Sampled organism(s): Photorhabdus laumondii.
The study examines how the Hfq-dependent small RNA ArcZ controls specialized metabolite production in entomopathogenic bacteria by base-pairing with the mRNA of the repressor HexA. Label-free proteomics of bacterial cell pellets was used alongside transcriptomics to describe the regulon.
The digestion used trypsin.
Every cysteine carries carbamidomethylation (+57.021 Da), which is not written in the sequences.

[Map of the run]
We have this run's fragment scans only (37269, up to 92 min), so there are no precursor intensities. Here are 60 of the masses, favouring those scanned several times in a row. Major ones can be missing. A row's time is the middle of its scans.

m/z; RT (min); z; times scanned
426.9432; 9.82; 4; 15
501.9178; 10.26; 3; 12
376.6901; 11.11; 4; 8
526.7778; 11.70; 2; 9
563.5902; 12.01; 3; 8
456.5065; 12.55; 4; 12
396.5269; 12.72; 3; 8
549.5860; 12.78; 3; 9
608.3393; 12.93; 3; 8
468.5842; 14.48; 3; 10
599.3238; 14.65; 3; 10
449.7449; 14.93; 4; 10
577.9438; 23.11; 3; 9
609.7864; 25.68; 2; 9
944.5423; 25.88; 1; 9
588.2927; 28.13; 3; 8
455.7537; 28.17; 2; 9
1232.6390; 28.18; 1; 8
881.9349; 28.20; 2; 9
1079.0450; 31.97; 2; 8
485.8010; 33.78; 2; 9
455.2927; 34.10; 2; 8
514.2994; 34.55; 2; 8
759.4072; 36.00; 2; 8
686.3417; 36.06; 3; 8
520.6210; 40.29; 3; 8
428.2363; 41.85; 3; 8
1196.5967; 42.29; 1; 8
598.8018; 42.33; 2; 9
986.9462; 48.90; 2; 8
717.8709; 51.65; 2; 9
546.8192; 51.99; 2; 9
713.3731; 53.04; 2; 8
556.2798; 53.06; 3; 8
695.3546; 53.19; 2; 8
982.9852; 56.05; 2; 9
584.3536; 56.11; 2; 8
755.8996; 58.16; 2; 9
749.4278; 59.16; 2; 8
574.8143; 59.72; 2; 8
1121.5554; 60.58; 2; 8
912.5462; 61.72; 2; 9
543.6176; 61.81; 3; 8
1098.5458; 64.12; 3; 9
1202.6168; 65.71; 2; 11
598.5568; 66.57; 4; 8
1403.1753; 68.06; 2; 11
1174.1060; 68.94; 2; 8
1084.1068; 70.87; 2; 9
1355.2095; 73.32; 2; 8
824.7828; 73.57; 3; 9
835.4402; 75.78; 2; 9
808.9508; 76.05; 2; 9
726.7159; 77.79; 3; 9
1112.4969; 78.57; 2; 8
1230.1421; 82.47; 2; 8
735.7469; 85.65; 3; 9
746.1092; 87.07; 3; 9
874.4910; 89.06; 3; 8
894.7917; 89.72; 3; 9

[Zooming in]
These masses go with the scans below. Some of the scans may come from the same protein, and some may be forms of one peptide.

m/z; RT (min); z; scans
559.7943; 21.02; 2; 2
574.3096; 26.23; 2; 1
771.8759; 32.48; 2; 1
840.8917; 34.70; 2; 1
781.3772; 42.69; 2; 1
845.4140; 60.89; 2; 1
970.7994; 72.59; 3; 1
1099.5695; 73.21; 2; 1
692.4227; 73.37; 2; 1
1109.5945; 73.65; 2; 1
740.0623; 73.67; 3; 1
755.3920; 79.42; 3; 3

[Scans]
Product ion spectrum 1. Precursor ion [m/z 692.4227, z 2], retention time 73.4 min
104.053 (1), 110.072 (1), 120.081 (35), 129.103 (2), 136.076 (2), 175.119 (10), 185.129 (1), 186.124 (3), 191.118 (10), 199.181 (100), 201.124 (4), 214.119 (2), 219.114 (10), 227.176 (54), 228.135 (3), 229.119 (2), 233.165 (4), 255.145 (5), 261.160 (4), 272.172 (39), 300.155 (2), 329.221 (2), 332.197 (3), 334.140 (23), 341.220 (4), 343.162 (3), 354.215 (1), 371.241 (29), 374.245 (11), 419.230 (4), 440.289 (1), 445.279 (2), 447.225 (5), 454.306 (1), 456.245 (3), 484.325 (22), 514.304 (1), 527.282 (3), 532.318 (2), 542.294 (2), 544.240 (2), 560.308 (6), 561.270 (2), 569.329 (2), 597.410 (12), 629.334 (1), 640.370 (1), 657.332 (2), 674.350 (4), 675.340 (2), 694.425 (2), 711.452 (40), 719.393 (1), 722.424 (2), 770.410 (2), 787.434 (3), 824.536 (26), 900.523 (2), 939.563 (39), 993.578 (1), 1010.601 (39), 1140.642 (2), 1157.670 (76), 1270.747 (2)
Matched peaks: 120.081: immonium F, 175.119: y1, 191.118: internal FA-CO, 199.181: a2, 201.124: internal DI-CO, 219.114: internal FA, 227.176: b2, 228.135: internal IN, 229.119: internal DI, 233.165: internal IF-CO, 255.145: y2-NH3, 261.160: internal IF, 272.172: y2, 300.155: internal ADI, 332.197: internal IFA, 334.140: internal FAD, 341.220: internal INL, 343.162: internal DIN, 354.215: y3-NH3, 371.241: y3, 374.245: b3, 440.289: internal NLIV, 445.279: b4, 447.225: internal IFAD, 454.306: internal INLI, 456.245: internal DINL, 484.325: y4, 532.318: a5, 542.294: b5-H2O, 560.308: b5, 597.410: y5, 694.425: y6-NH3, 711.452: y6, 770.410: b7-NH3, 787.434: b7, 824.536: y7, 900.523: b8, 939.563: y8, 993.578: y9-NH3, 1010.601: y9, 1140.642: y10-NH3, 1157.670: y10, 1270.747: y11
Leading candidate: LIFADINLIVPR
Conf.: high, 99%

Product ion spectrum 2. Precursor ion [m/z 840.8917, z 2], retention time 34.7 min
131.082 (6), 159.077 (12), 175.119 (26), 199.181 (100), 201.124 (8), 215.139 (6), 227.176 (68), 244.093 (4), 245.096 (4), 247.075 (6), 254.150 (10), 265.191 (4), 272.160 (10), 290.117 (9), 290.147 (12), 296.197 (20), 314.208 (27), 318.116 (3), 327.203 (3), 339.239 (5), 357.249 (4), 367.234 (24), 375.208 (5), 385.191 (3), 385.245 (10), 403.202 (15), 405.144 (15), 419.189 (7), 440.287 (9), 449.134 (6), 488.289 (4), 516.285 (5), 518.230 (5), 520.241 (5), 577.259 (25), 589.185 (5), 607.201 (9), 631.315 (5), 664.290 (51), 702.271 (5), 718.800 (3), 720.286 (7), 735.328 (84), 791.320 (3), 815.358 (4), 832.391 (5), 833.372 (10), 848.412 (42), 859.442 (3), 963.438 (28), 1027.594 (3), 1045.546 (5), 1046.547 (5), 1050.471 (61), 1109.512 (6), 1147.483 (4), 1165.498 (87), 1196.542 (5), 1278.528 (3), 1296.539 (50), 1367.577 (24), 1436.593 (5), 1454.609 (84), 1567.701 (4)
Matched peaks: 131.082: internal SA-CO, 159.077: internal SA, 175.119: y1, 199.181: a2, 201.124: internal LS, 227.176: b2, 247.075: internal MD, 254.150: internal LSA-H2O, 272.160: internal LSA, 290.117: internal SAM, 290.147: y2, 296.197: b3-H2O, 314.208: b3, 318.116: internal AMD, 357.249: a4, 367.234: b4-H2O, 385.245: b4, 403.202: internal LSAM, 405.144: internal SAMD, 419.189: y3, 449.134: internal MDSD, 488.289: a5, 516.285: b5, 520.241: y4, 577.259: y5, 631.315: b6, 664.290: y6, 718.800: y14-H2O++, 735.328: y7, 815.358: b8-H2O, 833.372: b8, 848.412: y8, 963.438: y9, 1050.471: y10, 1147.483: y11-H2O, 1165.498: y11, 1278.528: y12-H2O, 1296.539: y12, 1367.577: y13, 1436.593: y14-H2O, 1454.609: y14, 1567.701: y15
Leading candidate: ILSAMDSDIASGTEDR
Conf.: high, 99%

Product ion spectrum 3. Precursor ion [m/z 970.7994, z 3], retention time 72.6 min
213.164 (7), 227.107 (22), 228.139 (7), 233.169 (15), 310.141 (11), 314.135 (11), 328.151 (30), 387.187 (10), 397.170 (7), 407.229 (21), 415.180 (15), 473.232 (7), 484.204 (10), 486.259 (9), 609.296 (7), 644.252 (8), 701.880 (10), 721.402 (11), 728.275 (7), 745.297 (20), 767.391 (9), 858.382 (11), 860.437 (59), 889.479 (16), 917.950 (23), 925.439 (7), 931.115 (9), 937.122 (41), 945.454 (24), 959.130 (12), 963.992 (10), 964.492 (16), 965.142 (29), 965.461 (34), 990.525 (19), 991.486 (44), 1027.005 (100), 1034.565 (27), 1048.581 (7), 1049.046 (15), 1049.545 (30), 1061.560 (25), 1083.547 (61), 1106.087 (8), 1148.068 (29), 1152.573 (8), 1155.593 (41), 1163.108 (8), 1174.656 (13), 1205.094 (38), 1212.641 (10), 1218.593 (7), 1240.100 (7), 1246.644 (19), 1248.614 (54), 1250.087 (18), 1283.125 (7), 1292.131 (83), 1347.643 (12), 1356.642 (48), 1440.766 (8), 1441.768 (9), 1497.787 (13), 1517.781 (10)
Matched peaks: 227.107: internal PE, 310.141: b3-H2O, 314.135: internal PES, 328.151: b3, 387.187: a4, 397.170: b4-H2O, 415.180: b4, 484.204: b5-H2O, 644.252: internal PESSNE, 701.880: y13++, 721.402: y7, 728.275: b7-NH3, 745.297: b7, 767.391: y14++, 858.382: b8, 860.437: y15++, 917.950: y16++, 937.122: y25+++, 991.486: y17++, 1027.005: y18++, 1034.565: y10, 1083.547: y19++, 1148.068: y20++, 1205.094: y21++, 1246.644: y12, 1248.614: y22++, 1283.125: y23-H2O++, 1292.131: y23++, 1347.643: y24-H2O++, 1356.642: y24++
Leading candidate: TPESSNEIAFDWMRPDLAEAAFSGIR
Conf.: high, 99%

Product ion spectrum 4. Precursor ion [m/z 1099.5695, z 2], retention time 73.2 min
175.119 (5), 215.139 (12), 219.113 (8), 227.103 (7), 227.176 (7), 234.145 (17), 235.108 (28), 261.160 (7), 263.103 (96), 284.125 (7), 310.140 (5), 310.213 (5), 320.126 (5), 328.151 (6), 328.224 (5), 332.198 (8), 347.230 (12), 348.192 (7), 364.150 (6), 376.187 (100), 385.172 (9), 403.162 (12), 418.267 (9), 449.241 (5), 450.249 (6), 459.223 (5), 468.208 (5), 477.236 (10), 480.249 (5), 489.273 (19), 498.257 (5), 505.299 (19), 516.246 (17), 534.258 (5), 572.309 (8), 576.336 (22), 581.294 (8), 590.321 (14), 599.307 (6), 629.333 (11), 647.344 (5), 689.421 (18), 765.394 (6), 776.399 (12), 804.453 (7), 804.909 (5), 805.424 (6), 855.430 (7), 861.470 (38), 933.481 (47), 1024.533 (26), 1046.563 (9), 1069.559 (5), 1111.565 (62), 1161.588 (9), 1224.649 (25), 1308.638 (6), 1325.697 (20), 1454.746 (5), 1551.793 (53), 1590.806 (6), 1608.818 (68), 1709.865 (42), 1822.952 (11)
Matched peaks: 215.139: internal LT, 227.103: internal PE, 227.176: internal IL, 234.145: y2, 235.108: a2, 261.160: internal FI, 263.103: b2, 284.125: internal GPE, 310.140: internal PET-H2O, 310.213: internal ILT-H2O, 328.151: internal PET, 328.224: internal ILT, 347.230: y3, 348.192: a3, 376.187: b3, 385.172: internal TGPE, 418.267: y4, 489.273: b4, 505.299: y5, 572.309: b5-H2O, 576.336: y6, 590.321: b5, 629.333: b6-H2O, 647.344: b6, 689.421: y7, 776.399: y15++, 804.453: y8, 804.909: y16++, 805.424: y16++ M+1, 855.430: y17++, 861.470: y9, 1024.533: y10, 1069.559: b10-H2O, 1111.565: y11, 1224.649: y12, 1325.697: y13, 1454.746: y14, 1551.793: y15, 1590.806: y16-H2O, 1608.818: y16, 1709.865: y17, 1822.952: y18
Leading candidate: DFILTGPETLSYGDIASALSK
Conf.: high, 99%

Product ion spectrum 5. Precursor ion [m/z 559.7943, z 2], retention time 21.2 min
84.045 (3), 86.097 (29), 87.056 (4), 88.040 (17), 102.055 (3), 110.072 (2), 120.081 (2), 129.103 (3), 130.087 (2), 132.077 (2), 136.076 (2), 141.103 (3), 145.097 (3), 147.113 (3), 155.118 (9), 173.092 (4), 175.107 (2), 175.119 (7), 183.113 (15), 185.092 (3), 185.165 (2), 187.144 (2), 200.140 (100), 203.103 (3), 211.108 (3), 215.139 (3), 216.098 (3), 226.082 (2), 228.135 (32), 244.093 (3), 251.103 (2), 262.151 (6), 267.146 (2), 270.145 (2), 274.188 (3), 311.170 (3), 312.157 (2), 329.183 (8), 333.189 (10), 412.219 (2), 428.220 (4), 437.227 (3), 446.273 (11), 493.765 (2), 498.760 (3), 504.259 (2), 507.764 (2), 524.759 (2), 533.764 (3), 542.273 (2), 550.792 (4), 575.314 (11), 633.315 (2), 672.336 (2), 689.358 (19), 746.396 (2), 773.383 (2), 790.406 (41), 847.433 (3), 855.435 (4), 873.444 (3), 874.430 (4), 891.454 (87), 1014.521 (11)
Matched peaks: 84.045: immonium E-H2O, 86.097: immonium L/I, 87.056: a1, 102.055: immonium E, 175.107: internal TT-CO, 175.119: y1, 185.092: internal TT-H2O, 187.144: internal LT-CO, 200.140: a2, 203.103: internal TT, 211.108: b2-NH3, 215.139: internal LT, 216.098: internal TN, 226.082: internal NE-H2O, 228.135: b2, 244.093: internal NE, 262.151: y2, 311.170: b3-H2O, 312.157: b3-NH3, 329.183: b3, 333.189: y3, 412.219: b4-H2O, 428.220: internal NELA, 437.227: y8-H2O++, 446.273: y4, 493.765: y9-H2O++, 550.792: precursor-H2O++, 575.314: y5, 672.336: y6-NH3, 689.358: y6, 773.383: y7-NH3, 790.406: y7, 873.444: y8-H2O, 874.430: y8-NH3, 891.454: y8
Leading candidate: NLTTNELASR
Conf.: high, 99%

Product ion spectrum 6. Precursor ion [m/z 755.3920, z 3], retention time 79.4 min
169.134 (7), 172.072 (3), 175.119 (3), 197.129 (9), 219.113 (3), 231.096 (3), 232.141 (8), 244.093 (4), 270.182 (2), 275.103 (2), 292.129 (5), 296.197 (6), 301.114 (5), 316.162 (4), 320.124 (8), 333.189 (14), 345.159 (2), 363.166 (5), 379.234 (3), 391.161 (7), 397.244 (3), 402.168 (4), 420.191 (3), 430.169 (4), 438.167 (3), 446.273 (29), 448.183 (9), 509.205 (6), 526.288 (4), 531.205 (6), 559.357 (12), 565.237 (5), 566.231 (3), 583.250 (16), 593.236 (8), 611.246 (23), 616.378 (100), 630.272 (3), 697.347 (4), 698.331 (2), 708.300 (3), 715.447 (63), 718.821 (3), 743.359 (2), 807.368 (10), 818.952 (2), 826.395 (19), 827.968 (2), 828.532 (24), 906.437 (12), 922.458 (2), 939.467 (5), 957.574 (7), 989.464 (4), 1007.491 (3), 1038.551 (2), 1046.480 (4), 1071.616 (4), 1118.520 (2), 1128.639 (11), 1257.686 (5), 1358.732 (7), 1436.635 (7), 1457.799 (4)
Matched peaks: -
Leading candidate: no confident match

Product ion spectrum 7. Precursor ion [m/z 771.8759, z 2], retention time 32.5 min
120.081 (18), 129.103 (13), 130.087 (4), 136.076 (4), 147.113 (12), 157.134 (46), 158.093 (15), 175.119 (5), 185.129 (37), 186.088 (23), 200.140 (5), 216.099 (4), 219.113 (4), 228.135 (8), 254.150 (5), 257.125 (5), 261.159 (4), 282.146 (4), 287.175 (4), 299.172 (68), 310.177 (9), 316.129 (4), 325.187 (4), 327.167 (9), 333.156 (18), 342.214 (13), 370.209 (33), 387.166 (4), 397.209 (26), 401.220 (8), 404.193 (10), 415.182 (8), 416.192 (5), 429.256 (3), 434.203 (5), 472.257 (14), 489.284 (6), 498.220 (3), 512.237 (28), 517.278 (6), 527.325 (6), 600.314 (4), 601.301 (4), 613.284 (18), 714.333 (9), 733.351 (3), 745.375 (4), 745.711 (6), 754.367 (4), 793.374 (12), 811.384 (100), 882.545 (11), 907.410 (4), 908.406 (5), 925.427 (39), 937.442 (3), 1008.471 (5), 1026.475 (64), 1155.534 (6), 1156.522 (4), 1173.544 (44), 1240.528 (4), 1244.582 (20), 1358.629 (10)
Matched peaks: 157.134: a2, 158.093: y1-NH3, 175.119: y1, 185.129: b2, 714.333: b7-H2O, 754.367: y7, 793.374: y8-H2O, 811.384: y8, 908.406: b9-H2O, 1155.534: b12, 1156.522: b12 M+1, 1240.528: y12-NH3, 1358.629: y13
Leading candidate: ALTSMDLGHGDGRGR
Conf.: low, 55%
Other candidates: none of these (low, 45%)

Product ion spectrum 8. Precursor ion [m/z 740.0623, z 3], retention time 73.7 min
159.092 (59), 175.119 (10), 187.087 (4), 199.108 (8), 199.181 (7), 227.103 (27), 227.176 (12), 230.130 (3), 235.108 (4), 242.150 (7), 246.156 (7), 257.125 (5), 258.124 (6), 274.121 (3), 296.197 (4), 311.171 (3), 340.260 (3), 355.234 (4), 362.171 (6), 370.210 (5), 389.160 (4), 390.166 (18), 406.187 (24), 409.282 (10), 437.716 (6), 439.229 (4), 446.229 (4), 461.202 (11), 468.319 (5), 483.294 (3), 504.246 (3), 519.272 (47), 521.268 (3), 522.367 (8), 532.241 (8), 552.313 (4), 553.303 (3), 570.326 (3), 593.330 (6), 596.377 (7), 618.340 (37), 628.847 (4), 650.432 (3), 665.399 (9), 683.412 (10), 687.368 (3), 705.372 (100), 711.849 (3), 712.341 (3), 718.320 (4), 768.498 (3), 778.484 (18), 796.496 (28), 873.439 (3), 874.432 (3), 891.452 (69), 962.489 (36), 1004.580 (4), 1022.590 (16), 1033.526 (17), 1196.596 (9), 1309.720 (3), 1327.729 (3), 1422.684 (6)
Matched peaks: 159.092: immonium W, 175.119: y1, 199.108: internal PE-CO, 199.181: a2, 227.103: internal PE, 227.176: b2, 230.130: internal AW-CO, 235.108: internal YA, 242.150: internal LQ, 246.156: y2, 257.125: internal QQ, 258.124: internal AW, 274.121: internal WS, 340.260: b3, 355.234: internal LLQ, 370.210: internal LQQ, 389.160: y3-NH3, 390.166: internal PEY, 406.187: y3, 437.716: y7-NH3++, 446.229: y7++, 461.202: internal PEYA, 468.319: b4, 483.294: internal LLQQ, 519.272: y4, 532.241: internal PEYAA, 596.377: b5, 618.340: y5, 665.399: b6-H2O, 683.412: b6, 687.368: y6-H2O, 705.372: y6, 711.849: y12++, 712.341: y12++ M+1, 718.320: internal PEYAAW, 768.498: a7, 778.484: b7-H2O, 796.496: b7, 873.439: y7-H2O, 874.432: y7-NH3, 891.452: y7, 962.489: y8, 1004.580: b9-H2O, 1022.590: b9, 1033.526: y9, 1196.596: y10, 1309.720: b12-H2O, 1327.729: b12, 1422.684: y12
Leading candidate: LLLQQSIPEYAAWSVLCAR
Conf.: high, 99%

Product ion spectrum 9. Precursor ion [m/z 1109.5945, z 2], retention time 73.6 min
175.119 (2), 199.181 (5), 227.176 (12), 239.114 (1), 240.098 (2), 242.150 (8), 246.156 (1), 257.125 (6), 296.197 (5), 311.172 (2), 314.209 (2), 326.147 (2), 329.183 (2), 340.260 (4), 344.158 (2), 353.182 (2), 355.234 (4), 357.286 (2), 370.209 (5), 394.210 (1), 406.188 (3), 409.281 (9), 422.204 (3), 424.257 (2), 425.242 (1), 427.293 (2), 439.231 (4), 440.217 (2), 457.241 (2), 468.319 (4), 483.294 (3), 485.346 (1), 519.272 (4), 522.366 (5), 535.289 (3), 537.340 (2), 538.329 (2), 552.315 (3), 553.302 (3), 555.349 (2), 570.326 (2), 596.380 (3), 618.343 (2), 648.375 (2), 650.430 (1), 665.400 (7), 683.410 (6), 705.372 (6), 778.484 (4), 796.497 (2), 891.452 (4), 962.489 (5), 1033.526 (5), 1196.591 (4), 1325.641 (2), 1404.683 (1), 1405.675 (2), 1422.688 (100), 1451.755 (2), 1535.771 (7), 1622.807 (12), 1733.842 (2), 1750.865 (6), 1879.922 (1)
Same neutral mass as scan 8, in a different charge state and at about the same time. Recurring here: that scan's y4, y5, y6, y7, y8, y9, y10 and y12.
Matched peaks: 175.119: y1, 199.181: a2, 227.176: b2, 242.150: internal LQ, 246.156: y2, 257.125: internal QQ, 311.172: internal QSI-H2O, 326.147: internal QQS-H2O, 329.183: internal QSI, 340.260: b3, 344.158: internal QQS, 355.234: internal LLQ, 370.209: internal LQQ, 406.188: y3, 457.241: internal LQQS, 468.319: b4, 483.294: internal LLQQ, 519.272: y4, 596.380: b5, 618.343: y5, 665.400: b6-H2O, 683.410: b6, 705.372: y6, 778.484: b7-H2O, 796.497: b7, 891.452: y7, 962.489: y8, 1033.526: y9, 1196.591: y10, 1325.641: y11, 1404.683: y12-H2O, 1405.675: y12-H2O M+1, 1422.688: y12, 1535.771: y13, 1622.807: y14, 1733.842: y15-NH3, 1750.865: y15
Leading candidate: LLLQQSIPEYAAWSVLCAR
Conf.: high, 99%

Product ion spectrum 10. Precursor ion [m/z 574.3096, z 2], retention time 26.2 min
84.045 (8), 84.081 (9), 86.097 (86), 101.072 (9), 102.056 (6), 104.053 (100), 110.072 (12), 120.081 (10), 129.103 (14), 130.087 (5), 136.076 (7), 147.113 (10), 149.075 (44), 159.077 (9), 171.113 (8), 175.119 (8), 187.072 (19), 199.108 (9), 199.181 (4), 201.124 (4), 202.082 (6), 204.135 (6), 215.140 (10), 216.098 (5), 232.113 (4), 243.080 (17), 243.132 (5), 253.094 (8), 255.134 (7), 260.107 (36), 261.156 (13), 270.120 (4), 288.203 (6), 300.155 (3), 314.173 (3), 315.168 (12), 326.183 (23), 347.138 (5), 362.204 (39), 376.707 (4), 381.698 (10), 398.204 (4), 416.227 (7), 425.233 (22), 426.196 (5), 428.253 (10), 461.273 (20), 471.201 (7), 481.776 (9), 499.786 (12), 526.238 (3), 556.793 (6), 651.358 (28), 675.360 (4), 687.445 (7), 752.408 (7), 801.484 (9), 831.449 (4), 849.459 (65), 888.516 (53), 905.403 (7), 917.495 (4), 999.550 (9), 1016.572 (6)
Matched peaks: 84.045: immonium Q-NH3, 84.081: immonium K-NH3, 86.097: immonium L/I, 101.072: immonium Q, 104.053: immonium M, 129.103: y1-H2O, 130.087: y1-NH3, 147.113: y1, 159.077: internal TG, 201.124: internal VT, 202.082: internal SN, 204.135: y2, 216.098: internal QS, 232.113: a2, 243.080: b2-NH3, 260.107: b2, 261.156: y3, 315.168: internal SNI, 347.138: b3, 362.204: y4, 428.253: internal SNIL, 461.273: y5, 499.786: y10-H2O++, 687.445: y7, 801.484: y8, 888.516: y9, 999.550: y10-NH3, 1016.572: y10
Leading candidate: MQSNILVTGGK
Conf.: high, 99%

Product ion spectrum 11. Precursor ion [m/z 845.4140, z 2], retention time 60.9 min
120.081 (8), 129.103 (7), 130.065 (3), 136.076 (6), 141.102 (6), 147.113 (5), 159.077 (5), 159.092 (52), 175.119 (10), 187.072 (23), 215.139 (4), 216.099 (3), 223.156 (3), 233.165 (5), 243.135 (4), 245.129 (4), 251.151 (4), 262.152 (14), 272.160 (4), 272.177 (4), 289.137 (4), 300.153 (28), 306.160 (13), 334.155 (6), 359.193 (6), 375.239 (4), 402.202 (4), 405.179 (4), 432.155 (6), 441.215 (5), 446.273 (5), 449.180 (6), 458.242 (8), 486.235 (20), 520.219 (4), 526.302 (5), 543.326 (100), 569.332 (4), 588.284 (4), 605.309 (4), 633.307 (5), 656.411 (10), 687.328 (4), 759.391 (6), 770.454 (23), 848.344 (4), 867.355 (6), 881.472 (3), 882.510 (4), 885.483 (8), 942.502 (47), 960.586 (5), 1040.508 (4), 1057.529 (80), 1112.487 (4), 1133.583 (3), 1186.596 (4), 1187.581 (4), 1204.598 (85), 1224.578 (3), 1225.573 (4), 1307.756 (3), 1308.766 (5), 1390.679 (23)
Matched peaks: 120.081: immonium F, 159.077: a2, 159.092: immonium W, 175.119: y1, 187.072: b2, 215.139: internal EI-CO, 243.135: internal EI, 262.152: y2, 272.160: a3, 300.153: b3, 306.160: internal WF-CO, 334.155: internal WF, 375.239: y3, 446.273: y4, 449.180: internal WFD, 458.242: a4, 486.235: b4, 526.302: y5-NH3, 543.326: y5, 605.309: a5, 633.307: b5, 656.411: y6, 687.328: y12-NH3++, 770.454: y7, 885.483: y8, 942.502: y9, 1040.508: y10-NH3, 1057.529: y10, 1186.596: y11-H2O, 1187.581: y11-NH3, 1204.598: y11, 1390.679: y12
Leading candidate: GEIWFDGDNIPALSR
Conf.: high, 99%

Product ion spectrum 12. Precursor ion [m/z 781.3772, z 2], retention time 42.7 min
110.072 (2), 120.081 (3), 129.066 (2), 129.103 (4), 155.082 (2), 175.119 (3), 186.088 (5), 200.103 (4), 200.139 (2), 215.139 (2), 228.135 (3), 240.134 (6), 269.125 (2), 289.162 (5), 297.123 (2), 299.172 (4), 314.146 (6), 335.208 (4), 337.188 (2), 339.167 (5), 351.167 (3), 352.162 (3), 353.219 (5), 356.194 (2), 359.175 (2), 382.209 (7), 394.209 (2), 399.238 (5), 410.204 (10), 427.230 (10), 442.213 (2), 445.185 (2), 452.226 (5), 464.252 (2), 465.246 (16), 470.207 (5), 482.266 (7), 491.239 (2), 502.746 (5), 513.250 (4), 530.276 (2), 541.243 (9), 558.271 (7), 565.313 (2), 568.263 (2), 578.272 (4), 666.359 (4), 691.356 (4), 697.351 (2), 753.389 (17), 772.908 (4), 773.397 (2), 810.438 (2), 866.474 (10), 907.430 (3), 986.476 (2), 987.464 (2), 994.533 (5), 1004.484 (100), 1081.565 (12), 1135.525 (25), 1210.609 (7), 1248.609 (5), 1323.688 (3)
Matched peaks: 129.066: b2, 175.119: y1, 186.088: internal AN, 200.103: b3, 200.139: internal NL-CO, 228.135: internal NL, 297.123: b4-NH3, 299.172: internal ANL, 314.146: b4, 359.175: internal NLM, 399.238: a5, 410.204: b5-NH3, 427.230: b5, 491.239: y5, 502.746: y10++, 530.276: a6, 541.243: b6-NH3, 558.271: b6, 568.263: y11++, 578.272: y6, 691.356: y7, 907.430: y9, 986.476: y10-H2O, 987.464: y10-NH3, 1004.484: y10, 1135.525: y11, 1248.609: y12
Leading candidate: GAANLMPSELSGGMAR
Conf.: high, 99%

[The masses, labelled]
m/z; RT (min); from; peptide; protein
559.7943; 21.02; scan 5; NLTTNELASR; NAD(P)H-binding protein (A0A6L9JNQ2)
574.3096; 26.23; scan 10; MQSNILVTGGK; NAD(P)H-binding protein (A0A6L9JNQ2)
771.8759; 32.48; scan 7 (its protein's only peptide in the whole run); ALTSMDLGHGDGRGR (uncertain); DNA-binding protein (A0A6L9JM97), if the peptide is right (rests on one peptide)
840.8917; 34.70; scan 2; ILSAMDSDIASGTEDR; NAD(P)H-binding protein (A0A6L9JNQ2)
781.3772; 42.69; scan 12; GAANLMPSELSGGMAR; mlaF
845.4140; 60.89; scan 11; GEIWFDGDNIPALSR; mlaF
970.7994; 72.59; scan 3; TPESSNEIAFDWMRPDLAEAAFSGIR; NAD(P)H-binding protein (A0A6L9JNQ2)
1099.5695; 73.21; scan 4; DFILTGPETLSYGDIASALSK; NAD(P)H-binding protein (A0A6L9JNQ2)
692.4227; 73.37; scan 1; LIFADINLIVPR; mlaF
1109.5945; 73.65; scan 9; LLLQQSIPEYAAWSVLCAR; Isocitrate/isopropylmalate dehydrogenase family protein (A0A6L9JSR8)
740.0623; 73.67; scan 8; LLLQQSIPEYAAWSVLCAR; Isocitrate/isopropylmalate dehydrogenase family protein (A0A6L9JSR8)
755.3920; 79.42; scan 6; unknown; -

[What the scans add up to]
- Scans 1, 11 and 12: 3 peptides of Intermembrane phospholipid transport system ATP-binding protein MlaF (mlaF, A0A6L9JMI4). These scans cover residues 22-33, 63-77 and 136-151 of its 267 residues.
- Scans 2, 3, 4, 5 and 10: 5 peptides of NAD(P)H-binding protein (GPY51_03960, A0A6L9JNQ2). These scans cover residues 1-11, 35-60, 182-202, 212-221 and 234-249 of its 277 residues.